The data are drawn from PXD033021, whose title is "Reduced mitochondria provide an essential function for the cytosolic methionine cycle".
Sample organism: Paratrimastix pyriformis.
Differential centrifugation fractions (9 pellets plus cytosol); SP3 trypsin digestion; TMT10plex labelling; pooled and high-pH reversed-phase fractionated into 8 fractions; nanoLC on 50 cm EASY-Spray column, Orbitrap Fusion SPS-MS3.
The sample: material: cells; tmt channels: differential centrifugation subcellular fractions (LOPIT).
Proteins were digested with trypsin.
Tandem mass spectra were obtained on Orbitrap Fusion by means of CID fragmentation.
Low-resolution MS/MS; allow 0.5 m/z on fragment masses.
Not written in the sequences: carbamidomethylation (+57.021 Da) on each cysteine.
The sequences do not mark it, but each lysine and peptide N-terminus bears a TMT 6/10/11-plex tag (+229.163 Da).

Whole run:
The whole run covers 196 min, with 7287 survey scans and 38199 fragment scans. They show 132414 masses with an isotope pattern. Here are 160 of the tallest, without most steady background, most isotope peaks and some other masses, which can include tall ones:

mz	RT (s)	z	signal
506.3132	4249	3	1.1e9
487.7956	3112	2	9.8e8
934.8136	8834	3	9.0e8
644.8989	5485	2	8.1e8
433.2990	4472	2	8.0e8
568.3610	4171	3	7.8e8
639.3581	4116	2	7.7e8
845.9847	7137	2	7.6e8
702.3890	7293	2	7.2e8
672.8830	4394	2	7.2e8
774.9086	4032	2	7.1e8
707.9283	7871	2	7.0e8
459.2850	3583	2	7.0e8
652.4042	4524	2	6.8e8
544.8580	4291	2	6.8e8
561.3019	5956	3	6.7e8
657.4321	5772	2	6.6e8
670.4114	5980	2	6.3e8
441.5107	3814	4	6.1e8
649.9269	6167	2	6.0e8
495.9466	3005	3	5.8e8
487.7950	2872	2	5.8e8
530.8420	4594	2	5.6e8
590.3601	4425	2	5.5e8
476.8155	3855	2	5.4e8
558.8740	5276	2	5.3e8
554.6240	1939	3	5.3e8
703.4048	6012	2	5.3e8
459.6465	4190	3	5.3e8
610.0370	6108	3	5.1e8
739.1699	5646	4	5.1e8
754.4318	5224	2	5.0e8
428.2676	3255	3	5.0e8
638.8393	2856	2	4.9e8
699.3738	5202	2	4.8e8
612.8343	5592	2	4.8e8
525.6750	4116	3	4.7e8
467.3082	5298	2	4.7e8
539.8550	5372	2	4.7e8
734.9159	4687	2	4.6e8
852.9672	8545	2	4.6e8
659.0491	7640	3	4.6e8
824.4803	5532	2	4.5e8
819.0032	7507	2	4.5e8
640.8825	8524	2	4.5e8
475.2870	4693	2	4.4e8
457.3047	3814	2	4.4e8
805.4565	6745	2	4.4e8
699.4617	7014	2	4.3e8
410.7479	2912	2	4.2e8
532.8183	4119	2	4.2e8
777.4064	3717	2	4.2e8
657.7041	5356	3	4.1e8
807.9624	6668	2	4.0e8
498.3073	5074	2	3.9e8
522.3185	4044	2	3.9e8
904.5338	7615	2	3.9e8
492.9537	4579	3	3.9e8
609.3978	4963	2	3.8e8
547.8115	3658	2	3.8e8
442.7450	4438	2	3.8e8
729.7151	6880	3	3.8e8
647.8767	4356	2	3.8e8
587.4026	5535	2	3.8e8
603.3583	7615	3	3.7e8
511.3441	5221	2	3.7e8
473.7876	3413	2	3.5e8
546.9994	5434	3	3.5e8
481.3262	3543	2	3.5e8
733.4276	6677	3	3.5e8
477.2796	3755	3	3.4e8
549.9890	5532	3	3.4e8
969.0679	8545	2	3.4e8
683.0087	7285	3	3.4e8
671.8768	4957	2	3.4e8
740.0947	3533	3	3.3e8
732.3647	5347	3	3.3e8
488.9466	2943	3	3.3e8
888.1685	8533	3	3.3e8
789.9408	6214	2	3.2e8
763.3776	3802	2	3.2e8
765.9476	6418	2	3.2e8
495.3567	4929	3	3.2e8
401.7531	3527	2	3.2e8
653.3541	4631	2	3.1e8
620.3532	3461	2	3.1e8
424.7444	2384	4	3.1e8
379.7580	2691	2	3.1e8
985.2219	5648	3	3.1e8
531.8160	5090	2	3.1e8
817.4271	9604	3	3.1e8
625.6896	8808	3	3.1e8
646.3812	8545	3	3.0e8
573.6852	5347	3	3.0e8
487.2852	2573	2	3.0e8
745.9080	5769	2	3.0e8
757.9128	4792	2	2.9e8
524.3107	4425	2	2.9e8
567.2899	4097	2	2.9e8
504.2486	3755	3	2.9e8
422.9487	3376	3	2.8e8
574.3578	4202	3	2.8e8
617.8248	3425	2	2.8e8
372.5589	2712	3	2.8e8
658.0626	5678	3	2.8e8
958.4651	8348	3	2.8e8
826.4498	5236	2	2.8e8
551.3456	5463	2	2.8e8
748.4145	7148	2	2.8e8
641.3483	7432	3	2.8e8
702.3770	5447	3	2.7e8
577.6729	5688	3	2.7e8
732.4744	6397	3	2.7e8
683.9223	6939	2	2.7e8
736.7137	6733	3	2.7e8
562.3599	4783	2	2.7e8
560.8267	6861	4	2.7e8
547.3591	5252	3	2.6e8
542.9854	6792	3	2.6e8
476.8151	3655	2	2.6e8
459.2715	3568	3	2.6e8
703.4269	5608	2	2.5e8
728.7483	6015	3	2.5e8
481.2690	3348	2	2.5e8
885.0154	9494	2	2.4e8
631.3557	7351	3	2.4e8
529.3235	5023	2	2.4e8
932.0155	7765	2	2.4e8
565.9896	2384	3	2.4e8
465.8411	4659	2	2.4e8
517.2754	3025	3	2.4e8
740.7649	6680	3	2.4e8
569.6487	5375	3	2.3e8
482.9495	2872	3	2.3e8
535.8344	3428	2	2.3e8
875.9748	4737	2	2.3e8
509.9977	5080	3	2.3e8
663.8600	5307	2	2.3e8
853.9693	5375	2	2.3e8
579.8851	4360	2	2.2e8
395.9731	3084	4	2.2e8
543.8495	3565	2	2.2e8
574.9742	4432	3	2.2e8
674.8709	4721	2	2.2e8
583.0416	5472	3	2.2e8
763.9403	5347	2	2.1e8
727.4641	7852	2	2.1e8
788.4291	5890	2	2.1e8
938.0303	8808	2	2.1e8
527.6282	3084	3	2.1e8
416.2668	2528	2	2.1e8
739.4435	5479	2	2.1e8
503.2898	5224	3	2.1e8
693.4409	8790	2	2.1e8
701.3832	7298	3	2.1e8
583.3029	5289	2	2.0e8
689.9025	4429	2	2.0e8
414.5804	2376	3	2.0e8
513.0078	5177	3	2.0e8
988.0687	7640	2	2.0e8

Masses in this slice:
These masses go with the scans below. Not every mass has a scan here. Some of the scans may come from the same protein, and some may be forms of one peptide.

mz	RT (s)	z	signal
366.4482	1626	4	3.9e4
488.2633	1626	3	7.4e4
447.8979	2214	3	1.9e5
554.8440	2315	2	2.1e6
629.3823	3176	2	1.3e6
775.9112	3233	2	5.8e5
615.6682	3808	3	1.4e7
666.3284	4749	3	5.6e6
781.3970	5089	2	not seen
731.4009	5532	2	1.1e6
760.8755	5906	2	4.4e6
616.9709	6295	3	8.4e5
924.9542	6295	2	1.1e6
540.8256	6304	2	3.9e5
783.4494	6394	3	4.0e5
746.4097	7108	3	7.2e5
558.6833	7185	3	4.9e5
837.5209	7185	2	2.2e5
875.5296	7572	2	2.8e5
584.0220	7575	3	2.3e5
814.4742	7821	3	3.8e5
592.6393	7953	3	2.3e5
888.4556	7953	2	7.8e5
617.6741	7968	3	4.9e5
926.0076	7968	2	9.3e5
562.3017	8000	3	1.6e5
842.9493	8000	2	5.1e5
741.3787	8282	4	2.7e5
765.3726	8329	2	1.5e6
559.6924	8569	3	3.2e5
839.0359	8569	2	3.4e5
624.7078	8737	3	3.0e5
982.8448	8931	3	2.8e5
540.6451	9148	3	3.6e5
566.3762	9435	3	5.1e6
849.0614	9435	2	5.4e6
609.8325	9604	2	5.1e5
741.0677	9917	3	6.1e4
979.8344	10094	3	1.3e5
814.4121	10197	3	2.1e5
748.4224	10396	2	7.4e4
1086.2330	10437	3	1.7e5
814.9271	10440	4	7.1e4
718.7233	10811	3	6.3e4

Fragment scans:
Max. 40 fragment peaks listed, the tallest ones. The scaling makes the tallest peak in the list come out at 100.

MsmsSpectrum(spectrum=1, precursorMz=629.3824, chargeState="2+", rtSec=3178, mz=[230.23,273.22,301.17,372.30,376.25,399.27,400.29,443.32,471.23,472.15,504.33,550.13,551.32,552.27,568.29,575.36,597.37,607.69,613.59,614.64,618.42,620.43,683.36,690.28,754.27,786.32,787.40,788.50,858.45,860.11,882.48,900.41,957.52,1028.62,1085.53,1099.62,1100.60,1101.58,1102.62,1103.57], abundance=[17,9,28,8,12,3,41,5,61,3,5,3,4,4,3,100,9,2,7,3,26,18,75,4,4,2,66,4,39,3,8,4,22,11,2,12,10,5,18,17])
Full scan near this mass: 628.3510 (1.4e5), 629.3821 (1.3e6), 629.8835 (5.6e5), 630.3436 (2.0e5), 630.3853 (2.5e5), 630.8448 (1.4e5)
Fragment annotation:
| m/z | ion |
|---|---|
| 376.25 | y1 |
| 504.33 | y2 |
| 575.36 | y3 |
| 690.28 | y4 |
| 787.40 | y5 |
| 858.45 | y6 |
| 957.52 | y7 |
| 301.17 | b1 |
| 400.29 | b2 |
| 471.23 | b3 |
| 568.29 | b4 |
| 683.36 | b5 |
| 754.27 | b6 |
| 882.48 | b7 |
| 551.32 | b4-NH3 |
| 273.22 | a1 |
| 372.30 | a2 |
| 443.32 | a3 |
| 620.43 | prec-H2O++ |
| 472.15 | b3 13C |
| 788.50 | y5 13C |
Sequence: AVAPDAQK
Assignment confidence: 0.99
Protein: AP-3 complex subunit delta (PAPYR_1973, A0ABQ9YMM5)

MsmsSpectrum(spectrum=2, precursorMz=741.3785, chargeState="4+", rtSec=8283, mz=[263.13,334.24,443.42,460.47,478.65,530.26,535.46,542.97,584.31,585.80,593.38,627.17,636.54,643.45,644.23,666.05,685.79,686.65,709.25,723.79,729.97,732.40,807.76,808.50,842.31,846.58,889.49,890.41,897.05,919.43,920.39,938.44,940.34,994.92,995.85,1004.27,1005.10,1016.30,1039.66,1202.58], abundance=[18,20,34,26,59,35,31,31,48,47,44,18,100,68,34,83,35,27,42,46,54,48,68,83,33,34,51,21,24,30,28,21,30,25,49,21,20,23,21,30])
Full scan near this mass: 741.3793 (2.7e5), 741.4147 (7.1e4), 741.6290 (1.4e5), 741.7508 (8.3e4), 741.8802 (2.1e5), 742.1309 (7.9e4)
Fragment annotation:
| m/z | ion |
|---|---|
| 530.26 | y3 |
| 334.24 | y4++ |
| 443.42 | y6++ |
| 535.46 | y8++ |
| 585.80 | y9++ |
| 636.54 | y10++ |
| 685.79 | y11++ |
| 807.76 | y13++ |
| 889.49 | y14++ |
| 940.34 | y15++ |
| 627.17 | y15+++ |
| 584.31 | b3 |
| 842.31 | b5 |
| 846.58 | b12++ |
| 897.05 | b13++ |
| 1039.66 | b16++ |
| 994.92 | b15-H2O++ |
| 593.38 | y14+++ or b8++ |
| 938.44 | y7-H2O or b14-H2O++ |
| 1004.27 | b15++ or y16++ |
Sequence: WPAEELETYDEVTTLAMSHPGK
Assignment confidence: 0.99
Protein: Uncharacterized protein (PAPYR_6407, A0ABQ8UFF9)

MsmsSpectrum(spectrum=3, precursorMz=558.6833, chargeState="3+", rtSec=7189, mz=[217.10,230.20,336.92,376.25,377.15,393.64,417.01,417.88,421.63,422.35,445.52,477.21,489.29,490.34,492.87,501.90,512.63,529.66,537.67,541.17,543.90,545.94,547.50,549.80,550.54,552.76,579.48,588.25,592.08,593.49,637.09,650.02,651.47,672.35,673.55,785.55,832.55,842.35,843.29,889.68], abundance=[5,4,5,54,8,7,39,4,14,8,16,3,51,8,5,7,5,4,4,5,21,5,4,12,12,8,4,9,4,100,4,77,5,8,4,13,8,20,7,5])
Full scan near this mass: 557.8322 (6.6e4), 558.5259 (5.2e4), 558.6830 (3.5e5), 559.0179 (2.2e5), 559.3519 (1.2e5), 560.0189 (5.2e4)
Fragment annotation:
| m/z | ion |
|---|---|
| 376.25 | y1 |
| 489.29 | y2 |
| 588.25 | y3 |
| 832.55 | y5 |
| 417.01 | y5++ |
| 889.68 | y6 |
| 445.52 | y6++ |
| 501.90 | y7++ |
| 637.09 | y11++ |
| 672.35 | b6 |
| 785.55 | b7 |
| 842.35 | b8 |
| 421.63 | b8++ |
| 543.90 | b10++ |
| 593.49 | b11++ |
| 650.02 | b12++ |
| 377.15 | y1 13C |
| 490.34 | y2 13C |
| 843.29 | b8 13C |
Sequence: ATAGAALGPFVLK
Assignment confidence: 0.99
Protein: Tubulin-tyrosine ligase family protein (PAPYR_2372, A0ABQ8UQ97)

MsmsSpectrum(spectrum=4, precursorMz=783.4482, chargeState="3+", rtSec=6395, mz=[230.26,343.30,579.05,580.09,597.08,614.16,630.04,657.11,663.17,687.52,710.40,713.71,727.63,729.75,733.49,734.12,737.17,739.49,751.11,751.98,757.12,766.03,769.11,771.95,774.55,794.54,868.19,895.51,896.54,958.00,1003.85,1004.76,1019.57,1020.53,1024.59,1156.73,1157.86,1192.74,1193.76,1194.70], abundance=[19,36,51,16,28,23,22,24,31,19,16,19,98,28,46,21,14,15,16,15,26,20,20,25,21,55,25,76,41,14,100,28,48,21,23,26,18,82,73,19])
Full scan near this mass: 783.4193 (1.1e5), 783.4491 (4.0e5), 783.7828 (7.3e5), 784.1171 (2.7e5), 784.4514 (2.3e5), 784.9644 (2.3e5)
Fragment annotation:
| m/z | ion |
|---|---|
| 895.51 | y9 |
| 1024.59 | y10 |
| 1192.74 | y12 |
| 597.08 | y12++ |
| 729.75 | y15++ |
| 1003.85 | y21++ |
| 343.30 | b1 |
| 794.54 | b6 |
| 1019.57 | b9 |
| 1156.73 | b10 |
| 579.05 | b10++ |
| 663.17 | b12++ |
| 727.63 | b13++ |
| 868.19 | b16++ |
| 769.11 | y16-H2O++ |
| 896.54 | y9 13C |
| 1020.53 | b9 13C |
| 1157.86 | b10 13C |
| 1193.76 | y12 13C |
Sequence: LPGSPIPGAHPAEPLAPLTAGR
Assignment confidence: 0.90
Protein: Tubulin-tyrosine ligase family protein (PAPYR_2372, A0ABQ8UQ97)

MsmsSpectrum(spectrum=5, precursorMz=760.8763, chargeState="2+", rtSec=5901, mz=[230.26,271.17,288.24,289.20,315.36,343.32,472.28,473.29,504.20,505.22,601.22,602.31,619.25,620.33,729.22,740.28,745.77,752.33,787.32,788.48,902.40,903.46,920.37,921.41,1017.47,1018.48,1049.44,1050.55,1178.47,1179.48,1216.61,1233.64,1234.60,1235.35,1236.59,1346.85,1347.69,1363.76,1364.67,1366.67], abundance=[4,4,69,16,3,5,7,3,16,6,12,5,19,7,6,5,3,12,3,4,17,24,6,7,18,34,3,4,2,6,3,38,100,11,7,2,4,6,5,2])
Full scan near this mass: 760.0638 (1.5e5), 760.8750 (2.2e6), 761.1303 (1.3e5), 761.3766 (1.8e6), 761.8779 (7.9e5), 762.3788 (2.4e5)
Fragment annotation:
| m/z | ion |
|---|---|
| 288.24 | y2 |
| 504.20 | y4 |
| 619.25 | y5 |
| 920.37 | y7 |
| 1049.44 | y8 |
| 1178.47 | y9 |
| 343.32 | b1 |
| 472.28 | b2 |
| 787.32 | b4 |
| 902.40 | b5 |
| 1017.47 | b6 |
| 1233.64 | b8 |
| 271.17 | y2-NH3 |
| 903.46 | y7-NH3 |
| 315.36 | a1 |
| 601.22 | b3 or y5-H2O |
| 505.22 | y4 13C |
| 620.33 | y5 13C |
Sequence: IEEWDDTDLR
Assignment confidence: 0.99
Protein: Uncharacterized protein (PAPYR_652, A0ABQ8UVQ0)

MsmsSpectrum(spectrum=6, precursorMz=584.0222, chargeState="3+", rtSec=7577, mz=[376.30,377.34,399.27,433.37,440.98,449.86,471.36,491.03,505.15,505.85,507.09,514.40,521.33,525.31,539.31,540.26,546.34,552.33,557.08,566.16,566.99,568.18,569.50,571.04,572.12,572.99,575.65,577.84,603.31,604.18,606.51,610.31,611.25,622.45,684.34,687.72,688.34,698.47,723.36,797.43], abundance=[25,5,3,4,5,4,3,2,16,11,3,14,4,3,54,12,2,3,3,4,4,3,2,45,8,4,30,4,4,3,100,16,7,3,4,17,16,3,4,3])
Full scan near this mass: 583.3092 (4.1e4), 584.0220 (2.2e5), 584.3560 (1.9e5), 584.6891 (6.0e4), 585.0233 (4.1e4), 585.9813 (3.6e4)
Fragment annotation:
| m/z | ion |
|---|---|
| 376.30 | y1 |
| 539.31 | y2 |
| 610.31 | y3 |
| 723.36 | y4 |
| 471.36 | b3 |
| 684.34 | b5 |
| 797.43 | b6 |
| 514.40 | b8++ |
| 571.04 | b9++ |
| 606.51 | b10++ |
| 687.72 | b11++ |
| 505.15 | b8-H2O++ |
| 377.34 | y1 13C |
| 540.26 | y2 13C |
| 611.25 | y3 13C |
Sequence: AAVNVITELAYK
Assignment confidence: 0.99
Protein: AP-3 complex subunit delta (PAPYR_1973, A0ABQ9YMM5)

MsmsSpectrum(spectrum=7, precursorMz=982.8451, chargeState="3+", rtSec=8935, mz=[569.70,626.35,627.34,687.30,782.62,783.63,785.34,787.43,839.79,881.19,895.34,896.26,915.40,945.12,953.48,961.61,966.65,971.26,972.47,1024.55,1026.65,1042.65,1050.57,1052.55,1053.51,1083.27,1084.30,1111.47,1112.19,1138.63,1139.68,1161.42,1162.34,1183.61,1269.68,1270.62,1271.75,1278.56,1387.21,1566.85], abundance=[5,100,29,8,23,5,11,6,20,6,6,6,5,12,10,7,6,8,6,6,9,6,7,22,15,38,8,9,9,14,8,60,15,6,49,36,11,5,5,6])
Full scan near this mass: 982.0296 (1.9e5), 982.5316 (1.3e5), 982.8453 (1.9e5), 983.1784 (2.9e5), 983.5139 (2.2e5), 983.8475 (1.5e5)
Fragment annotation:
| m/z | ion |
|---|---|
| 626.35 | y5 |
| 782.62 | y7 |
| 839.79 | y16++ |
| 1138.63 | b7 |
| 1269.68 | b8 |
| 1566.85 | b11 |
| 1026.65 | b16++ |
| 1083.27 | b17++ |
| 1111.47 | b18++ |
| 1161.42 | b19++ |
| 1024.55 | y19-H2O++ |
| 1050.57 | b6-NH3 |
| 953.48 | b15-H2O++ |
| 627.34 | y5 13C |
| 783.63 | y7 13C |
| 1139.68 | b7 13C |
| 1270.62 | b8 13C |
Sequence: YVTQCWAMPSIDGGQQLGVPLQLR
Assignment confidence: 0.90
Protein: EF-hand domain-containing protein (PAPYR_755, A0ABQ8UZD1)

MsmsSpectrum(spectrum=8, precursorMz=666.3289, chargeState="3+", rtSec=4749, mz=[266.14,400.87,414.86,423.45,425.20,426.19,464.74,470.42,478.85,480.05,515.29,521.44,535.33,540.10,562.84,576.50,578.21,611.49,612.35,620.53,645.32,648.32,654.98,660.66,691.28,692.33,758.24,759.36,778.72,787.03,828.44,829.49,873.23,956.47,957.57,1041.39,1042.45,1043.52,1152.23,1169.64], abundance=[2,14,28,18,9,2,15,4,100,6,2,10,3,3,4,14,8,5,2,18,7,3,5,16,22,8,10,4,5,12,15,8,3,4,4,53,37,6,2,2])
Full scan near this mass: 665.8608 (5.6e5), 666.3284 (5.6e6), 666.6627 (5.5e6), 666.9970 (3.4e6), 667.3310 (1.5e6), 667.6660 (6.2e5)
Fragment annotation:
| m/z | ion |
|---|---|
| 425.20 | y3 |
| 540.10 | y4 |
| 758.24 | y6 |
| 873.23 | y7 |
| 1041.39 | y9 |
| 521.44 | y9++ |
| 1169.64 | y10 |
| 578.21 | b3 |
| 691.28 | b4 |
| 828.44 | b5 |
| 414.86 | b5++ |
| 956.47 | b6 |
| 478.85 | b6++ |
| 562.84 | b8++ |
| 620.53 | b9++ |
| 787.03 | b12++ |
| 576.50 | y10-H2O++ |
| 660.66 | prec-H2O+++ |
| 426.19 | y3 13C |
| 692.33 | b4 13C |
| 759.36 | y6 13C |
| 829.49 | b5 13C |
| 1042.45 | y9 13C |
Sequence: YANLHQPADFADSYR
Assignment confidence: 0.99
Protein: MYND-type domain-containing protein (PAPYR_4119, A0ABQ8UKJ1)

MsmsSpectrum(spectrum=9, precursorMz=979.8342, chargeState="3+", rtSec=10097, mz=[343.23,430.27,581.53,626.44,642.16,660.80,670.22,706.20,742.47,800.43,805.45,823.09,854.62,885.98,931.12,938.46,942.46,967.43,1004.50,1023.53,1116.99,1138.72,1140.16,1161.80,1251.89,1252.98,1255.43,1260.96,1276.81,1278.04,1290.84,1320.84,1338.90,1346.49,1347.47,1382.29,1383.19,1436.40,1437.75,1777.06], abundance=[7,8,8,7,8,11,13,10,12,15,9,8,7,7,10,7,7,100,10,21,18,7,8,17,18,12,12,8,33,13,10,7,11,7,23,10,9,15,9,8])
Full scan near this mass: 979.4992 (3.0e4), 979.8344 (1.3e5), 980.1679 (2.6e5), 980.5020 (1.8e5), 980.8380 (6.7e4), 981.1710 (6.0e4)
Fragment annotation:
| m/z | ion |
|---|---|
| 430.27 | y4 |
| 706.20 | y6 |
| 805.45 | y7 |
| 1161.80 | y11 |
| 581.53 | y11++ |
| 1276.81 | y12 |
| 800.43 | y14++ |
| 343.23 | b1 |
| 1023.53 | b7 |
| 1138.72 | b8 |
| 1251.89 | b9 |
| 626.44 | b9++ |
| 1338.90 | b10 |
| 1777.06 | b13 |
| 1116.99 | b18++ |
| 1346.49 | b22++ |
| 1382.29 | b23++ |
| 1320.84 | b10-H2O |
| 1252.98 | b9 13C |
Sequence: LPQLQDVDLSYCDPSTAVFEALAR
Assignment confidence: 0.90
Protein: Leucine Rich Repeat family protein (PAPYR_1701, A0ABQ8US86)

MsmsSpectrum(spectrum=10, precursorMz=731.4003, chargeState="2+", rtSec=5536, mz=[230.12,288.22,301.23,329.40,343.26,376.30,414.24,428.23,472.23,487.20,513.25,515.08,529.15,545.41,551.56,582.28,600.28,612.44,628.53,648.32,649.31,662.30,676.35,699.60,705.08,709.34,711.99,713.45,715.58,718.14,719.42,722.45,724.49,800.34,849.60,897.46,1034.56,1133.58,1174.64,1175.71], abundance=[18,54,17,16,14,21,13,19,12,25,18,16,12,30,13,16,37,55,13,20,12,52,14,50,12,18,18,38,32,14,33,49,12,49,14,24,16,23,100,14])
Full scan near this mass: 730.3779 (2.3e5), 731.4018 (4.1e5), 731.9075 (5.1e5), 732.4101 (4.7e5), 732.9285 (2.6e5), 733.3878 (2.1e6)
Fragment annotation: none made
Sequence: no reliable match

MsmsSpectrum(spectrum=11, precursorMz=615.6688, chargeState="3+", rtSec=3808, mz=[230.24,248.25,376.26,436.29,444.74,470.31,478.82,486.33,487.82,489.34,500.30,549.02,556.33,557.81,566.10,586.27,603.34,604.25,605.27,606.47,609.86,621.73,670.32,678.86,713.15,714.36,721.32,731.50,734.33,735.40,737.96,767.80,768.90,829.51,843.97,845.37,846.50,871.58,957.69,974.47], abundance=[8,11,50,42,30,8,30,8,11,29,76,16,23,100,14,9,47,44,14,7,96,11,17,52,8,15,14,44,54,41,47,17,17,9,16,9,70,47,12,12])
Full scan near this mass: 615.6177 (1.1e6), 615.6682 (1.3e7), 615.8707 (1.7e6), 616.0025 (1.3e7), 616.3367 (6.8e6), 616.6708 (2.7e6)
Fragment annotation:
| m/z | ion |
|---|---|
| 376.26 | y1 |
| 489.34 | y2 |
| 603.34 | y3 |
| 731.50 | y4 |
| 846.50 | y5 |
| 974.47 | y6 |
| 487.82 | y6++ |
| 556.33 | y7++ |
| 734.33 | b4 |
| 871.58 | b5 |
| 436.29 | b5++ |
| 500.30 | b6++ |
| 557.81 | b7++ |
| 621.73 | b8++ |
| 678.86 | b9++ |
| 586.27 | y3-NH3 |
| 714.36 | y4-NH3 |
| 609.86 | prec-H2O+++ |
Sequence: EFVEHQDQNLK
Assignment confidence: 0.99
Protein: AP-3 complex subunit delta (PAPYR_1973, A0ABQ9YMM5)

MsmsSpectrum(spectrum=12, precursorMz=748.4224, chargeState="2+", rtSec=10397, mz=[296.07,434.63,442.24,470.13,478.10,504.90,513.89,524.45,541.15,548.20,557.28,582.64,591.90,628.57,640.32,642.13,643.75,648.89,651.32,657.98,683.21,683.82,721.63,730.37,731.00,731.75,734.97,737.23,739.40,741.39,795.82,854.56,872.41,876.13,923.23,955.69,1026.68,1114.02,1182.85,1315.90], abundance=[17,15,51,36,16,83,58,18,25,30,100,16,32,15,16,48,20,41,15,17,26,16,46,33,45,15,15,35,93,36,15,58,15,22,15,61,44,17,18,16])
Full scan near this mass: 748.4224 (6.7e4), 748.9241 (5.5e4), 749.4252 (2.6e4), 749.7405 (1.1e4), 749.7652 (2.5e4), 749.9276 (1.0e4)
Fragment annotation:
| m/z | ion |
|---|---|
| 296.07 | y2 |
| 470.13 | y4 |
| 541.15 | y5 |
| 642.13 | y6 |
| 442.24 | b2 |
| 741.39 | b4 |
| 854.56 | b5 |
| 955.69 | b6 |
| 1026.68 | b7 |
| 739.40 | prec-H2O++ |
Sequence: IVWLLTASSNY
Assignment confidence: 0.99
Protein: Tubulin-tyrosine ligase family protein (PAPYR_2372, A0ABQ8UQ97)

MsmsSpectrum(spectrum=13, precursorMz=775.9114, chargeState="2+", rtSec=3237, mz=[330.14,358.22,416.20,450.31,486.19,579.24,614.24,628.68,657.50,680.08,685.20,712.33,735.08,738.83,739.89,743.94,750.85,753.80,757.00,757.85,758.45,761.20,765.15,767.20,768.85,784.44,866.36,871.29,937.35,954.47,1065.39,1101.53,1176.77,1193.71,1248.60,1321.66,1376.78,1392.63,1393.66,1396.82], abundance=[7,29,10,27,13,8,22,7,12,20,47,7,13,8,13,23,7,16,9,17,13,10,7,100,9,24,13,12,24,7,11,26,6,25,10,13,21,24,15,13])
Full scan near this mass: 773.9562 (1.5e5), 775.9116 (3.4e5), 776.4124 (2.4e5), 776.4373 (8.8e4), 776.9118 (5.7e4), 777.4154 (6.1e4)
Fragment annotation:
| m/z | ion |
|---|---|
| 450.31 | y3 |
| 579.24 | y4 |
| 680.08 | y5 |
| 866.36 | y7 |
| 937.35 | y8 |
| 1065.39 | y9 |
| 1193.71 | y10 |
| 358.22 | b1 |
| 486.19 | b2 |
| 614.24 | b3 |
| 685.20 | b4 |
| 784.44 | b5 |
| 871.29 | b6 |
| 1101.53 | b8 |
| 1248.60 | b9 |
| 1376.78 | b10 |
| 954.47 | b7-H2O |
| 330.14 | a1 |
Sequence: QQQAVSTEFQR
Assignment confidence: 0.99
Protein: serine O-acetyltransferase (PAPYR_2911, A0ABQ8UQC2)

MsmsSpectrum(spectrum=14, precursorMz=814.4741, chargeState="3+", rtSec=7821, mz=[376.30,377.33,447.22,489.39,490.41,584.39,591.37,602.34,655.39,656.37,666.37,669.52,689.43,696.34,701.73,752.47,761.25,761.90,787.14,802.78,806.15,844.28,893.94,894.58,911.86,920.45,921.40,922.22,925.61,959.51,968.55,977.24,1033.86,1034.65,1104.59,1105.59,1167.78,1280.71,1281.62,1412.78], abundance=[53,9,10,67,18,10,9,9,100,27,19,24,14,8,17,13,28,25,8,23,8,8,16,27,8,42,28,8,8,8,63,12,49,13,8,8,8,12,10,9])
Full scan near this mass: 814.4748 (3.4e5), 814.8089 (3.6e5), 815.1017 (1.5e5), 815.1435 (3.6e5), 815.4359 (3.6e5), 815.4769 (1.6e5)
Fragment annotation:
| m/z | ion |
|---|---|
| 376.30 | y1 |
| 489.39 | y2 |
| 602.34 | y3 |
| 689.43 | y4 |
| 669.52 | y10++ |
| 761.25 | y12++ |
| 893.94 | y15++ |
| 584.39 | b4 |
| 655.39 | b5 |
| 752.47 | b6 |
| 1104.59 | b10 |
| 977.24 | b18++ |
| 1033.86 | b19++ |
| 377.33 | y1 13C |
| 490.41 | y2 13C |
| 656.37 | b5 13C |
Sequence: ALVAAPPAPSPSFTSESLLK
Assignment confidence: 0.90
Protein: MYND-type domain-containing protein (PAPYR_4119, A0ABQ8UKJ1)

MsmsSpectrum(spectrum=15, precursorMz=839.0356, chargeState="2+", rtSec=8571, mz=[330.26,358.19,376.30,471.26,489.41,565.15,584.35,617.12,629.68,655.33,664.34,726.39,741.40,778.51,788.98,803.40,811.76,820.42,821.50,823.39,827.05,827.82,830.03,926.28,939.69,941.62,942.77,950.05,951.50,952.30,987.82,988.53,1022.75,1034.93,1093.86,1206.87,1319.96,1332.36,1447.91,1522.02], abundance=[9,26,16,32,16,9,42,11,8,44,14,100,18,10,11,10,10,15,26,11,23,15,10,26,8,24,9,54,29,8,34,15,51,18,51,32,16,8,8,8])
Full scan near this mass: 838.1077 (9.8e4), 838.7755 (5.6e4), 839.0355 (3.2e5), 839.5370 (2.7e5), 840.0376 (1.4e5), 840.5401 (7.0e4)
Fragment annotation:
| m/z | ion |
|---|---|
| 741.40 | y7 |
| 951.50 | y9 |
| 1022.75 | y10 |
| 1093.86 | y11 |
| 1206.87 | y12 |
| 1319.96 | y13 |
| 358.19 | b1 |
| 471.26 | b2 |
| 584.35 | b3 |
| 655.33 | b4 |
| 726.39 | b5 |
| 820.42 | y8-H2O |
| 821.50 | b6-H2O |
| 330.26 | a1 |
| 830.03 | prec-H2O++ |
Sequence: QLLAALPPLVSAVR
Assignment confidence: 0.99
Protein: 5'-3' exoribonuclease 1 (PAPYR_4387, A0ABQ8UK96)

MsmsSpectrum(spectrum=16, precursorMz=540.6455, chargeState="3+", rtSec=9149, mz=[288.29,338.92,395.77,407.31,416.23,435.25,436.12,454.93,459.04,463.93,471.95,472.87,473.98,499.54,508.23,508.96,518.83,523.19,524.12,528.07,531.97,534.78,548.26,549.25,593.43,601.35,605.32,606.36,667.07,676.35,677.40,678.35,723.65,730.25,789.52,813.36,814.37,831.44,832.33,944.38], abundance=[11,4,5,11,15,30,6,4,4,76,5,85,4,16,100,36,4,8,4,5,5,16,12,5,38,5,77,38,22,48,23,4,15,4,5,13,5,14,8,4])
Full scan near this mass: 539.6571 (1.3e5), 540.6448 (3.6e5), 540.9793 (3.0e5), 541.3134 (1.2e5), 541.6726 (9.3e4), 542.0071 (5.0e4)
Fragment annotation:
| m/z | ion |
|---|---|
| 288.29 | y2 |
| 435.25 | y3 |
| 548.26 | y4 |
| 605.32 | y5 |
| 676.35 | y6 |
| 338.92 | y6++ |
| 789.52 | y7 |
| 601.35 | b3 |
| 730.25 | b4 |
| 831.44 | b5 |
| 416.23 | b5++ |
| 944.38 | b6 |
| 472.87 | b6++ |
| 508.23 | b7++ |
| 593.43 | b9++ |
| 667.07 | b10++ |
| 723.65 | b11++ |
| 813.36 | b5-H2O |
| 463.93 | b6-H2O++ |
| 534.78 | prec-H2O+++ |
| 436.12 | y3 13C |
| 549.25 | y4 13C |
| 606.36 | y5 13C |
| 677.40 | y6 13C |
| 814.37 | b5-H2O 13C |
| 832.33 | b5 13C |
Sequence: ELEETLAGLFIR
Assignment confidence: 0.99
Protein: Uncharacterized protein (PAPYR_652, A0ABQ8UVQ0)

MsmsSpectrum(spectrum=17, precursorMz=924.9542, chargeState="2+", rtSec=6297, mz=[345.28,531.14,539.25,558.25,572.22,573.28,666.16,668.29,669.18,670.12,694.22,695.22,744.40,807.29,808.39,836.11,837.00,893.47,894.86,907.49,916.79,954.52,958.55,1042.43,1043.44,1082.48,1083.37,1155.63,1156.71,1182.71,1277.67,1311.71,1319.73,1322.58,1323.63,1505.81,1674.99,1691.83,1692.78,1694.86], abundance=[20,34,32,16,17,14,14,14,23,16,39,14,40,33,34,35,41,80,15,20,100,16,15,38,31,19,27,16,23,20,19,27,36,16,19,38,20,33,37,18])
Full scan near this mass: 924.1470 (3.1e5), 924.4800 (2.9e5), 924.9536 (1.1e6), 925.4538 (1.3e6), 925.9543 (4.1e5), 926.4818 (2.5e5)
Fragment annotation:
| m/z | ion |
|---|---|
| 539.25 | y4 |
| 668.29 | y5 |
| 1042.43 | y8 |
| 1155.63 | y9 |
| 345.28 | b1 |
| 531.14 | b3 |
| 694.22 | b4 |
| 807.29 | b5 |
| 954.52 | b6 |
| 1082.48 | b7 |
| 666.16 | a4 |
| 916.79 | prec-NH3++ |
| 695.22 | b4 13C |
| 1043.44 | y8 13C |
Sequence: DGEYIFQVENSYR
Assignment confidence: 0.99
Protein: Uncharacterized protein (PAPYR_5760, A0ABQ8UH37)

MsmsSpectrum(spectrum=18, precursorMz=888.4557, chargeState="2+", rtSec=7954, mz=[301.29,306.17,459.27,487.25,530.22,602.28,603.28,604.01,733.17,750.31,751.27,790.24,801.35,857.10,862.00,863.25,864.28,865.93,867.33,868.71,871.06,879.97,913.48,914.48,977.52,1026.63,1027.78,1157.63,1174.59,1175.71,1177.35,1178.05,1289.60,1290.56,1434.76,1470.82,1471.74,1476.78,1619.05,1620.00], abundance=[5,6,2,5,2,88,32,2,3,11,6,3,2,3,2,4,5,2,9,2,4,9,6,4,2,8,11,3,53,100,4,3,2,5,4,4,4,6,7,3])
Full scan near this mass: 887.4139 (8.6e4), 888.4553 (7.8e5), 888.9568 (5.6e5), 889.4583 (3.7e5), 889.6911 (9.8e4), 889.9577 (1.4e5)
Fragment annotation:
| m/z | ion |
|---|---|
| 306.17 | y2 |
| 750.31 | y6 |
| 1174.59 | y10 |
| 1289.60 | y11 |
| 301.29 | b1 |
| 487.25 | b2 |
| 602.28 | b3 |
| 913.48 | b6 |
| 1026.63 | b7 |
| 1470.82 | b11 |
| 530.22 | y9-H2O++ |
| 1157.63 | y10-NH3 |
| 459.27 | a2 |
| 603.28 | b3 13C |
| 751.27 | y6 13C |
| 914.48 | b6 13C |
| 1471.74 | b11 13C |
Sequence: AWDPTLLPSMEMR
Assignment confidence: 0.95
Protein: Uncharacterized protein (PAPYR_652, A0ABQ8UVQ0)

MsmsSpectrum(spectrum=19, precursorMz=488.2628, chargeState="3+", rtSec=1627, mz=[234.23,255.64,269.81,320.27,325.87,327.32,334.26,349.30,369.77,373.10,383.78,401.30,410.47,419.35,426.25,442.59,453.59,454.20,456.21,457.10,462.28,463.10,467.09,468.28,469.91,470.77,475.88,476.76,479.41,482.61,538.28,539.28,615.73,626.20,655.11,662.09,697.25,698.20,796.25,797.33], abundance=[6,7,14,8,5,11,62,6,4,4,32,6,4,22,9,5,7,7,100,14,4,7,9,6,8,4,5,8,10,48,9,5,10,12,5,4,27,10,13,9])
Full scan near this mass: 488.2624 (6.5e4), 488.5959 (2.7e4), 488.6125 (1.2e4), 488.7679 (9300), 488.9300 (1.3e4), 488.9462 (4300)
Fragment annotation:
| m/z | ion |
|---|---|
| 426.25 | y3 |
| 626.20 | y5 |
| 697.25 | y6 |
| 796.25 | y7 |
| 401.30 | b2 |
| 538.28 | b3 |
| 269.81 | b3++ |
| 334.26 | b4++ |
| 383.78 | b5++ |
| 419.35 | b6++ |
| 373.10 | a2 |
| 698.20 | y6 13C |
Sequence: GNHEVASINHR
Assignment confidence: 0.99
Protein: Serine/threonine-protein phosphatase (PAPYR_7373, A0ABQ8UFR1)

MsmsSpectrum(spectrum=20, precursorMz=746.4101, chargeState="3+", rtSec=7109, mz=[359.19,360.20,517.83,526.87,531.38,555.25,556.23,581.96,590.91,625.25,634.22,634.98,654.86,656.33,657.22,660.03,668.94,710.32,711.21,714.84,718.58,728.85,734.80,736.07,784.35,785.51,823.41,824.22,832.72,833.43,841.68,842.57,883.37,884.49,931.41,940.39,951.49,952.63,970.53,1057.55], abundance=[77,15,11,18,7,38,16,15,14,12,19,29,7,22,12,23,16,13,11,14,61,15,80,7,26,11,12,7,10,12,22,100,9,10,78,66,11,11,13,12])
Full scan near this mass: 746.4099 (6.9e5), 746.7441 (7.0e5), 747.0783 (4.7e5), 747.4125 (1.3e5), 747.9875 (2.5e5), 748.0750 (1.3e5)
Fragment annotation:
| m/z | ion |
|---|---|
| 359.19 | y3 |
| 555.25 | y5 |
| 656.33 | y6 |
| 784.35 | y7 |
| 883.37 | y8 |
| 970.53 | y9 |
| 1057.55 | y10 |
| 931.41 | y17++ |
| 710.32 | b4 |
| 823.41 | b5 |
| 951.49 | b6 |
| 526.87 | b7++ |
| 590.91 | b8++ |
| 634.22 | b9++ |
| 940.39 | b15++ |
| 625.25 | b9-H2O++ |
| 668.94 | b10-H2O++ |
| 718.58 | b11-H2O++ |
| 360.20 | y3 13C |
| 556.23 | y5 13C |
| 657.22 | y6 13C |
| 785.51 | y7 13C |
| 824.22 | b5 13C |
Sequence: FLGYLQTQSSVQTPVPSR
Assignment confidence: 0.99
Protein: 5'-3' exoribonuclease 1 (PAPYR_4387, A0ABQ8UK96)

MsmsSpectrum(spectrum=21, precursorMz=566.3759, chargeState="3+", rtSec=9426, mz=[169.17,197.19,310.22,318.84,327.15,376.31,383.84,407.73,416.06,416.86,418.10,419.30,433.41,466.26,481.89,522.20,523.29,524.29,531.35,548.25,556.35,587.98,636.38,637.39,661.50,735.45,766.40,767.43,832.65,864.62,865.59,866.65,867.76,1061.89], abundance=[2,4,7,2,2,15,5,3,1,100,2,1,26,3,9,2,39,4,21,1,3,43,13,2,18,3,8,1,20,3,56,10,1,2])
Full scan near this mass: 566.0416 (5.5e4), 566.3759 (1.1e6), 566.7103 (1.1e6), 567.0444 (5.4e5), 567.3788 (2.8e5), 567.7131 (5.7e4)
Fragment annotation:
| m/z | ion |
|---|---|
| 376.31 | y1 |
| 523.29 | y2 |
| 636.38 | y3 |
| 735.45 | y4 |
| 832.65 | y5 |
| 416.86 | y5++ |
| 466.26 | y6++ |
| 556.35 | b3 |
| 327.15 | b4++ |
| 766.40 | b5 |
| 383.84 | b5++ |
| 865.59 | b6 |
| 433.41 | b6++ |
| 481.89 | b7++ |
| 531.35 | b8++ |
| 587.98 | b9++ |
| 661.50 | b10++ |
| 407.73 | y5-H2O++ |
| 524.29 | y2 13C |
| 637.39 | y3 13C |
| 767.43 | b5 13C |
| 866.65 | b6 13C |
Sequence: NVLPLVPVLFK
Assignment confidence: 0.99
Protein: AP-3 complex subunit delta (PAPYR_1973, A0ABQ9YMM5)

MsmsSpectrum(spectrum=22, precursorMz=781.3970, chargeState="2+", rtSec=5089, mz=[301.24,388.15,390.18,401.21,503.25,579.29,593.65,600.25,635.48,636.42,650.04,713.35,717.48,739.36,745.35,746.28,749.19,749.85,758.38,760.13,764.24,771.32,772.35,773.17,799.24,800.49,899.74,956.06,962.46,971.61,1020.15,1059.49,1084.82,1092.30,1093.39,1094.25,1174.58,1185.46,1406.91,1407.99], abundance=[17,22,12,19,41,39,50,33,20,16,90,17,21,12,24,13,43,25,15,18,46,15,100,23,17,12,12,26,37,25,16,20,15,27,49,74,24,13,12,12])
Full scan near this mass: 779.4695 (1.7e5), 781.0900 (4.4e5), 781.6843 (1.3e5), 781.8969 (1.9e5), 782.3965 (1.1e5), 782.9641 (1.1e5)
Fragment annotation:
| m/z | ion |
|---|---|
| 388.15 | y3 |
| 503.25 | y4 |
| 962.46 | y8 |
| 301.24 | b1 |
| 600.25 | b4 |
| 713.35 | b5 |
| 1059.49 | b8 |
| 1174.58 | b9 |
| 772.35 | prec-H2O++ |
Sequence: AIADLACDDVNR
Assignment confidence: 0.90
Protein: RING-type domain-containing protein (PAPYR_1647, A0ABQ8UU45)

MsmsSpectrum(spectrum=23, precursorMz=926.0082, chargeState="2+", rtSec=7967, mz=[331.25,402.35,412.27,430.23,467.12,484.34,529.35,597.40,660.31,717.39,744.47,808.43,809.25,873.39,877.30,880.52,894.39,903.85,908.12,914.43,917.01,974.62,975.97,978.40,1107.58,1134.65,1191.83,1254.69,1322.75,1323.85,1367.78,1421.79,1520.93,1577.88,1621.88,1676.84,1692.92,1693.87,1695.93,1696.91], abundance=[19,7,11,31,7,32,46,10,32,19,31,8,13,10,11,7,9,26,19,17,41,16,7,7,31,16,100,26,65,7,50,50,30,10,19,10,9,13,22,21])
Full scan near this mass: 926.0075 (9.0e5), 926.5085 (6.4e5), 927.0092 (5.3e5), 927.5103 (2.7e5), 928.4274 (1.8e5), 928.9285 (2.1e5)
Fragment annotation:
| m/z | ion |
|---|---|
| 484.34 | y4 |
| 597.40 | y5 |
| 744.47 | y6 |
| 873.39 | y7 |
| 974.62 | y8 |
| 1134.65 | y9 |
| 1191.83 | y10 |
| 1322.75 | y11 |
| 1421.79 | y12 |
| 1520.93 | y13 |
| 331.25 | b1 |
| 430.23 | b2 |
| 529.35 | b3 |
| 660.31 | b4 |
| 717.39 | b5 |
| 877.30 | b6 |
| 978.40 | b7 |
| 1107.58 | b8 |
| 1254.69 | b9 |
| 1367.78 | b10 |
| 1577.88 | b12 |
| 1676.84 | b13 |
| 412.27 | b2-H2O |
| 402.35 | a2 |
| 917.01 | prec-H2O++ |
| 1323.85 | y11 13C |
Sequence: TVVMGCTEFLPLVR
Assignment confidence: 0.99
Protein: AP-3 complex subunit delta (PAPYR_1973, A0ABQ9YMM5)

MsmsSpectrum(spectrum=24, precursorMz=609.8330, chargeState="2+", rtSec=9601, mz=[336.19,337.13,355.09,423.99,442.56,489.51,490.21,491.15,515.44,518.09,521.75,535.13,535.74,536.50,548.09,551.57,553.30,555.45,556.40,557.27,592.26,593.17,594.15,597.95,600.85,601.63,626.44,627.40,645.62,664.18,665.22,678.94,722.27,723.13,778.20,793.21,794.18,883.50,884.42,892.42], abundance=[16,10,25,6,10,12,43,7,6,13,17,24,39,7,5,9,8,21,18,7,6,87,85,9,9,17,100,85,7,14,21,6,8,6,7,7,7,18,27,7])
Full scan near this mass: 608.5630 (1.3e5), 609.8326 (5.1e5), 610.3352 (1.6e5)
Fragment annotation:
| m/z | ion |
|---|---|
| 336.19 | y2 |
| 593.17 | y4 |
| 664.18 | y5 |
| 442.56 | b2 |
| 555.45 | b3 |
| 626.44 | b4 |
| 883.50 | b6 |
| 600.85 | prec-H2O++ |
| 601.63 | prec-NH3++ |
Sequence: VLLAPCWM
Assignment confidence: 0.98
Protein: AP-3 complex subunit delta (PAPYR_1973, A0ABQ9YMM5)

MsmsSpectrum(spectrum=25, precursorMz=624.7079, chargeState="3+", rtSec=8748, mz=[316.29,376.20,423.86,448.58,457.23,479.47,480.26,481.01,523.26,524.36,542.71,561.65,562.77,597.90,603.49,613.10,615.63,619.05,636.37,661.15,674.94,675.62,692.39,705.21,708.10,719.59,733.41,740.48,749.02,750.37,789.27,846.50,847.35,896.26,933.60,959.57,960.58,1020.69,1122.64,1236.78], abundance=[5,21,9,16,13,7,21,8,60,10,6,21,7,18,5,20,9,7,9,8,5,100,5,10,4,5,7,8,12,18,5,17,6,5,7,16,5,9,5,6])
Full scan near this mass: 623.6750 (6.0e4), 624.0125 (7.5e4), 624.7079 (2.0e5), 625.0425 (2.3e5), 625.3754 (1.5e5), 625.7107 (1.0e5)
Fragment annotation:
| m/z | ion |
|---|---|
| 376.20 | y1 |
| 523.26 | y2 |
| 636.37 | y3 |
| 750.37 | y4 |
| 457.23 | y5++ |
| 740.48 | y11++ |
| 846.50 | b6 |
| 423.86 | b6++ |
| 959.57 | b7 |
| 480.26 | b7++ |
| 1122.64 | b8 |
| 561.65 | b8++ |
| 1236.78 | b9 |
| 675.62 | b10++ |
| 749.02 | b11++ |
| 733.41 | y4-NH3 |
| 524.36 | y2 13C |
| 847.35 | b6 13C |
| 960.58 | b7 13C |
Sequence: YLGLLGLYNIM(ox)K
Assignment confidence: 0.99
Protein: AP-3 complex subunit delta (PAPYR_1973, A0ABQ9YMM5)

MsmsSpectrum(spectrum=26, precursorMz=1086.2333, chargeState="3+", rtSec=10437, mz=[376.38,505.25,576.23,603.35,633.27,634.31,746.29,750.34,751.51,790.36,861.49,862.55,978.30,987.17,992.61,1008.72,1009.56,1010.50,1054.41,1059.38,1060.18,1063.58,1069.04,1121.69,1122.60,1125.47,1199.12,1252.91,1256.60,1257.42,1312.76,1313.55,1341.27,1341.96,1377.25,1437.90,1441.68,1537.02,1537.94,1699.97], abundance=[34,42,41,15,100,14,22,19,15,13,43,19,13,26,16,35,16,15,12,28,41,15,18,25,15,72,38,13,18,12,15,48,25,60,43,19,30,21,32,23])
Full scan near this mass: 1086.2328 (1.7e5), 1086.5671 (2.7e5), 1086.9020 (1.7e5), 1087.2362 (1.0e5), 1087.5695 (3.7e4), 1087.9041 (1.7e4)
Fragment annotation:
| m/z | ion |
|---|---|
| 376.38 | y1 |
| 505.25 | y2 |
| 576.23 | y3 |
| 633.27 | y4 |
| 746.29 | y5 |
| 861.49 | y6 |
| 1008.72 | y7 |
| 1121.69 | y8 |
| 1054.41 | y17++ |
| 603.35 | b3 |
| 750.34 | b4 |
| 992.61 | b7 |
| 1063.58 | b8 |
| 1437.90 | b12 |
| 1537.02 | b13 |
| 1699.97 | b14 |
| 987.17 | b17++ |
| 1125.47 | b19++ |
| 1256.60 | b21++ |
| 1312.76 | b22++ |
| 1341.27 | b23++ |
| 1441.68 | b25++ |
| 978.30 | b17-H2O++ |
| 634.31 | y4 13C |
| 862.55 | y6 13C |
| 1009.56 | y7 13C |
| 1122.60 | y8 13C |
Sequence: LFIFGGQASTGEVYGDTYLFDLGAEK
Assignment confidence: 0.99
Protein: Serine/threonine-protein phosphatase (PAPYR_7373, A0ABQ8UFR1)

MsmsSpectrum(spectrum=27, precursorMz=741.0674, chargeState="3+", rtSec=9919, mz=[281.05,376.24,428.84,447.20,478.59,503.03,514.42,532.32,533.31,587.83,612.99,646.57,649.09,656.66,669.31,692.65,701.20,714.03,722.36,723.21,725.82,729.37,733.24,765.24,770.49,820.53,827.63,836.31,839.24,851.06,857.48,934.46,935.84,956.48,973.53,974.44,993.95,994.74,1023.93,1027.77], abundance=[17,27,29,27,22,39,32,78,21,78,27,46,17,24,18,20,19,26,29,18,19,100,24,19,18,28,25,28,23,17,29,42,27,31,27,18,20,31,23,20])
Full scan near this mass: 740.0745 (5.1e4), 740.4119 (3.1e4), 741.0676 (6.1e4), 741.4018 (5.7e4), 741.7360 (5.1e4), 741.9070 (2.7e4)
Fragment annotation:
| m/z | ion |
|---|---|
| 532.32 | y4 |
| 646.57 | y5 |
| 733.24 | y6 |
| 820.53 | y7 |
| 934.46 | y8 |
| 857.48 | b6 |
| 956.48 | b7 |
| 1027.77 | b8 |
| 587.83 | b9++ |
| 1023.93 | b17++ |
| 692.65 | b11-H2O++ |
| 514.42 | y4-H2O or b8++ |
| 533.31 | y4 13C |
Sequence: NLVSDVVAM(ox)LNSSNPFLR
Assignment confidence: 0.90
Protein: AP-3 complex subunit delta (PAPYR_1973, A0ABQ9YMM5)

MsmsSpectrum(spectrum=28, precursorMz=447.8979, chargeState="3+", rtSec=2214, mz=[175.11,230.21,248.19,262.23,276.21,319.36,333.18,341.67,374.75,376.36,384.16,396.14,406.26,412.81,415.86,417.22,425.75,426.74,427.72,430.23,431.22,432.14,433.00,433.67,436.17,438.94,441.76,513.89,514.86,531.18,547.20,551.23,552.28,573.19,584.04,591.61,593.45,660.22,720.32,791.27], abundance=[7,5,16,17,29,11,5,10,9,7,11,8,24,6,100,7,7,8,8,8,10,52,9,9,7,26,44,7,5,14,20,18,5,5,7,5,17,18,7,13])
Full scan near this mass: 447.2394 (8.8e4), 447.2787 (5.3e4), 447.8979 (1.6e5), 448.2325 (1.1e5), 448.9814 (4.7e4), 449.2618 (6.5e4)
Fragment annotation:
| m/z | ion |
|---|---|
| 175.11 | y1 |
| 432.14 | y3 |
| 531.18 | y4 |
| 660.22 | y5 |
| 791.27 | y6 |
| 551.23 | b3 |
| 276.21 | b3++ |
| 341.67 | b4++ |
| 406.26 | b5++ |
| 441.76 | prec-H2O+++ |
| 433.00 | y3 13C |
| 552.28 | b3 13C |
Sequence: SPHMEVQER
Assignment confidence: 0.99
Protein: AP-3 complex subunit delta (PAPYR_1973, A0ABQ9YMM5)

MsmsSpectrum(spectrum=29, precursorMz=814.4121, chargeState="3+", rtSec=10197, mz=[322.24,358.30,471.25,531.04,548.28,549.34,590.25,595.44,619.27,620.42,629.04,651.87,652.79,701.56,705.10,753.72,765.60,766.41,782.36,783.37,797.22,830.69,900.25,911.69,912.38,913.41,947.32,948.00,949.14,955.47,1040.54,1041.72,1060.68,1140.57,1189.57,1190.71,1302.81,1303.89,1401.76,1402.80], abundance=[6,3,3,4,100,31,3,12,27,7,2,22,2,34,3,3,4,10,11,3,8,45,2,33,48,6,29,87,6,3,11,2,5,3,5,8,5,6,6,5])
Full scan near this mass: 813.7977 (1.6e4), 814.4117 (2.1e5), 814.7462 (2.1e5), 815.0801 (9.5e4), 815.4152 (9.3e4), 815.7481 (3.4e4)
Fragment annotation:
| m/z | ion |
|---|---|
| 322.24 | y2 |
| 548.28 | y4 |
| 619.27 | y5 |
| 782.36 | y6 |
| 1040.54 | y8 |
| 590.25 | b3 |
| 1189.57 | b9 |
| 595.44 | b9++ |
| 1302.81 | b10 |
| 651.87 | b10++ |
| 1401.76 | b11 |
| 701.56 | b11++ |
| 830.69 | b13++ |
| 912.38 | b14++ |
| 947.32 | b15++ |
| 549.34 | y4 13C |
| 620.42 | y5 13C |
| 1041.72 | y8 13C |
| 1402.80 | b11 13C |
Sequence: NFVDGNLAEIVEEYAPEFR
Assignment confidence: 0.99
Protein: Mod5 protein sorting/negative effector of RNA Pol III synthesis (PAPYR_8998, A0ABQ8U9D3)

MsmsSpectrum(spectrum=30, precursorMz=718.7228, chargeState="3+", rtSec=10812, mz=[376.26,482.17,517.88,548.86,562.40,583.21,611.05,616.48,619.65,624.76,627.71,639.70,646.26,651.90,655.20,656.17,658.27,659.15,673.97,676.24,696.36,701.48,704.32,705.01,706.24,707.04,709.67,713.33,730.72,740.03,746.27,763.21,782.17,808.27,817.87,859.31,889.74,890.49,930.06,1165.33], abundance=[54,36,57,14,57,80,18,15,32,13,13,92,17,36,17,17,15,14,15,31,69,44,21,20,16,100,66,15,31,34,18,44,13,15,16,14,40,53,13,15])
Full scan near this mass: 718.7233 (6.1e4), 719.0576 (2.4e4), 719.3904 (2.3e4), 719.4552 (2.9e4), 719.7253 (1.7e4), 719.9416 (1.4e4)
Fragment annotation:
| m/z | ion |
|---|---|
| 376.26 | y1 |
| 562.40 | y2 |
| 676.24 | y3 |
| 763.21 | y4 |
| 517.88 | b7++ |
| 1165.33 | b8 |
| 583.21 | b8++ |
| 639.70 | b9++ |
| 696.36 | b10++ |
| 740.03 | b11++ |
| 889.74 | b13++ |
| 658.27 | y3-H2O |
| 746.27 | y4-NH3 |
Sequence: LCESMIAMLLSNWK
Assignment confidence: 0.90
Protein: Serine/threonine-protein phosphatase (PAPYR_7373, A0ABQ8UFR1)

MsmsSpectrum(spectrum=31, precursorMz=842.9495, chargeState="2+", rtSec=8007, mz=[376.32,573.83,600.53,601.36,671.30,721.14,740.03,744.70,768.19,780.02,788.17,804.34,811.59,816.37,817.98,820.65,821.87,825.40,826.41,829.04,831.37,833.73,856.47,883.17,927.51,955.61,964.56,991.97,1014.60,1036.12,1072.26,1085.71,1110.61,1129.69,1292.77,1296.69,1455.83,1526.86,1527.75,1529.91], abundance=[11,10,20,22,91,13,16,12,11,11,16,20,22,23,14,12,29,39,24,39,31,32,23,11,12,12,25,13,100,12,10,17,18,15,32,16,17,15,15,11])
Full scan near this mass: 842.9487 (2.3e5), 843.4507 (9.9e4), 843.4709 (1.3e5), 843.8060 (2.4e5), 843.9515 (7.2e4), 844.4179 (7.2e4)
Fragment annotation:
| m/z | ion |
|---|---|
| 856.47 | y7 |
| 927.51 | y8 |
| 1014.60 | y9 |
| 1129.69 | y10 |
| 1292.77 | y11 |
| 671.30 | b3 |
| 1110.61 | b8 |
| 1296.69 | b9 |
| 811.59 | b5-H2O |
| 833.73 | prec-H2O++ |
Sequence: YYDSAPLAWLTR
Assignment confidence: 0.99
Protein: Uncharacterized protein (PAPYR_652, A0ABQ8UVQ0)

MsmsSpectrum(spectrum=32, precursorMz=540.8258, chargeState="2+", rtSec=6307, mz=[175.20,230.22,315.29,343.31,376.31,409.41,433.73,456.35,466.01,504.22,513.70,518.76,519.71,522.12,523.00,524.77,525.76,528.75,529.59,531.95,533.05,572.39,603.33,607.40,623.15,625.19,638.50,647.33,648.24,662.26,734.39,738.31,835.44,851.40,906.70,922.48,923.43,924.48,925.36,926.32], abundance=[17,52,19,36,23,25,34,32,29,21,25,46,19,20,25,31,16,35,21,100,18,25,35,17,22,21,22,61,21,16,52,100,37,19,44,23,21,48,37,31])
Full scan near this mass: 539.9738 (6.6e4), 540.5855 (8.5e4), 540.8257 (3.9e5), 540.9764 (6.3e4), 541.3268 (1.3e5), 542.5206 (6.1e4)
Fragment annotation:
| m/z | ion |
|---|---|
| 175.20 | y1 |
| 625.19 | y5 |
| 738.31 | y6 |
| 343.31 | b1 |
| 456.35 | b2 |
| 603.33 | b3 |
| 734.39 | b4 |
| 835.44 | b5 |
| 315.29 | a1 |
| 531.95 | prec-H2O++ |
Sequence: ILFMTAR
Assignment confidence: 0.99
Protein: Mod5 protein sorting/negative effector of RNA Pol III synthesis (PAPYR_8998, A0ABQ8U9D3)

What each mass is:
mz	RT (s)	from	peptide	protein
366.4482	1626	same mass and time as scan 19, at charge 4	GNHEVASINHR	Serine/threonine-protein phosphatase (A0ABQ8UFR1)
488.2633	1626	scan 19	GNHEVASINHR	Serine/threonine-protein phosphatase (A0ABQ8UFR1)
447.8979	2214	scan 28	SPHMEVQER	AP-3 complex subunit delta (A0ABQ9YMM5)
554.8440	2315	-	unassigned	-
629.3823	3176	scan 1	AVAPDAQK	AP-3 complex subunit delta (A0ABQ9YMM5)
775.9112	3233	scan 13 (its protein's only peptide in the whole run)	QQQAVSTEFQR	serine O-acetyltransferase (A0ABQ8UQC2) (rests on one peptide)
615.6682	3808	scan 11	EFVEHQDQNLK	AP-3 complex subunit delta (A0ABQ9YMM5)
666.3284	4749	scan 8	YANLHQPADFADSYR	MYND-type domain-containing protein (A0ABQ8UKJ1)
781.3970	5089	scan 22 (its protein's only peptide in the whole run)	AIADLACDDVNR	RING-type domain-containing protein (A0ABQ8UU45) (rests on one peptide)
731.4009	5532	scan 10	unassigned	-
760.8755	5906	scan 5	IEEWDDTDLR	Uncharacterized protein (A0ABQ8UVQ0)
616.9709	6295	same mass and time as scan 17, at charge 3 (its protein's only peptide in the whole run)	DGEYIFQVENSYR	Uncharacterized protein (A0ABQ8UH37) (rests on one peptide)
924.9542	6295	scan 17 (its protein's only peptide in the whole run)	DGEYIFQVENSYR	Uncharacterized protein (A0ABQ8UH37) (rests on one peptide)
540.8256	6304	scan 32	ILFMTAR	Mod5 protein sorting/negative effector of RNA Pol III synthesis (A0ABQ8U9D3)
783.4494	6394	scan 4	LPGSPIPGAHPAEPLAPLTAGR	Tubulin-tyrosine ligase family protein (A0ABQ8UQ97)
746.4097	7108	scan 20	FLGYLQTQSSVQTPVPSR	5'-3' exoribonuclease 1 (A0ABQ8UK96)
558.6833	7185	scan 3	ATAGAALGPFVLK	Tubulin-tyrosine ligase family protein (A0ABQ8UQ97)
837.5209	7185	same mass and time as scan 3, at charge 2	ATAGAALGPFVLK	Tubulin-tyrosine ligase family protein (A0ABQ8UQ97)
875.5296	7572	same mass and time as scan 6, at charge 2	AAVNVITELAYK	AP-3 complex subunit delta (A0ABQ9YMM5)
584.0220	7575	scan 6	AAVNVITELAYK	AP-3 complex subunit delta (A0ABQ9YMM5)
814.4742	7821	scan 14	ALVAAPPAPSPSFTSESLLK	MYND-type domain-containing protein (A0ABQ8UKJ1)
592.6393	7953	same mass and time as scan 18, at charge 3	AWDPTLLPSMEMR	Uncharacterized protein (A0ABQ8UVQ0)
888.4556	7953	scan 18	AWDPTLLPSMEMR	Uncharacterized protein (A0ABQ8UVQ0)
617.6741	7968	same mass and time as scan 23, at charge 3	TVVMGCTEFLPLVR	AP-3 complex subunit delta (A0ABQ9YMM5)
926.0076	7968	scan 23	TVVMGCTEFLPLVR	AP-3 complex subunit delta (A0ABQ9YMM5)
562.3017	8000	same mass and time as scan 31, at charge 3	YYDSAPLAWLTR	Uncharacterized protein (A0ABQ8UVQ0)
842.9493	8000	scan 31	YYDSAPLAWLTR	Uncharacterized protein (A0ABQ8UVQ0)
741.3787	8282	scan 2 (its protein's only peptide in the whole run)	WPAEELETYDEVTTLAMSHPGK	Uncharacterized protein (A0ABQ8UFF9) (rests on one peptide)
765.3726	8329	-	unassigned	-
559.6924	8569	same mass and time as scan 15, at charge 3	QLLAALPPLVSAVR	5'-3' exoribonuclease 1 (A0ABQ8UK96)
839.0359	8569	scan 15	QLLAALPPLVSAVR	5'-3' exoribonuclease 1 (A0ABQ8UK96)
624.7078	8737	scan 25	YLGLLGLYNIM(ox)K	AP-3 complex subunit delta (A0ABQ9YMM5)
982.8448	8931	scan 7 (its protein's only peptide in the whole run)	YVTQCWAMPSIDGGQQLGVPLQLR	EF-hand domain-containing protein (A0ABQ8UZD1) (rests on one peptide)
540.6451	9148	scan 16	ELEETLAGLFIR	Uncharacterized protein (A0ABQ8UVQ0)
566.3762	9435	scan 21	NVLPLVPVLFK	AP-3 complex subunit delta (A0ABQ9YMM5)
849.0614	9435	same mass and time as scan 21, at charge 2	NVLPLVPVLFK	AP-3 complex subunit delta (A0ABQ9YMM5)
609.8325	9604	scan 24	VLLAPCWM	AP-3 complex subunit delta (A0ABQ9YMM5)
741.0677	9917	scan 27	NLVSDVVAM(ox)LNSSNPFLR	AP-3 complex subunit delta (A0ABQ9YMM5)
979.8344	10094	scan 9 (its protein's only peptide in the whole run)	LPQLQDVDLSYCDPSTAVFEALAR	Leucine Rich Repeat family protein (A0ABQ8US86) (rests on one peptide)
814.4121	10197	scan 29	NFVDGNLAEIVEEYAPEFR	Mod5 protein sorting/negative effector of RNA Pol III synthesis (A0ABQ8U9D3)
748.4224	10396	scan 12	IVWLLTASSNY	Tubulin-tyrosine ligase family protein (A0ABQ8UQ97)
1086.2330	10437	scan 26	LFIFGGQASTGEVYGDTYLFDLGAEK	Serine/threonine-protein phosphatase (A0ABQ8UFR1)
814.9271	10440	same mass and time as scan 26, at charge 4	LFIFGGQASTGEVYGDTYLFDLGAEK	Serine/threonine-protein phosphatase (A0ABQ8UFR1)
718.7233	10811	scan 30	LCESMIAMLLSNWK	Serine/threonine-protein phosphatase (A0ABQ8UFR1)

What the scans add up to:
- Scans 1, 6, 11, 21, 23, 24, 25, 27 and 28: 9 peptides of AP-3 complex subunit delta (PAPYR_1973, A0ABQ9YMM5). These scans cover residues 172-189, 228-239, 243-253, 310-323, 331-353, 530-537, 730-738 and 765-772 of its 915 residues.
- Scans 3, 4 and 12: 3 peptides of Tubulin-tyrosine ligase family protein (PAPYR_2372, A0ABQ8UQ97). These scans cover residues 77-87, 232-244 and 360-381 of its 651 residues.
- Scans 5, 16, 18 and 31: 4 peptides of Uncharacterized protein (PAPYR_652, A0ABQ8UVQ0). These scans cover residues 7-16, 164-175, 224-236 and 250-261 of its 482 residues.
- Scans 8 and 14: 2 peptides of MYND-type domain-containing protein (PAPYR_4119, A0ABQ8UKJ1). These scans cover residues 48-62 and 198-217 of its 406 residues.
- Scans 15 and 20: 2 peptides of 5'-3' exoribonuclease 1 (PAPYR_4387, A0ABQ8UK96). These scans cover residues 288-305 and 613-626 of its 808 residues.
- Scans 19, 26 and 30: 3 peptides of Serine/threonine-protein phosphatase (PAPYR_7373, A0ABQ8UFR1). These scans cover residues 152-177, 486-499 and 598-608 of its 844 residues.
- Scans 29 and 32: 2 peptides of Mod5 protein sorting/negative effector of RNA Pol III synthesis (PAPYR_8998, A0ABQ8U9D3). These scans cover residues 112-130 and 181-187 of its 354 residues.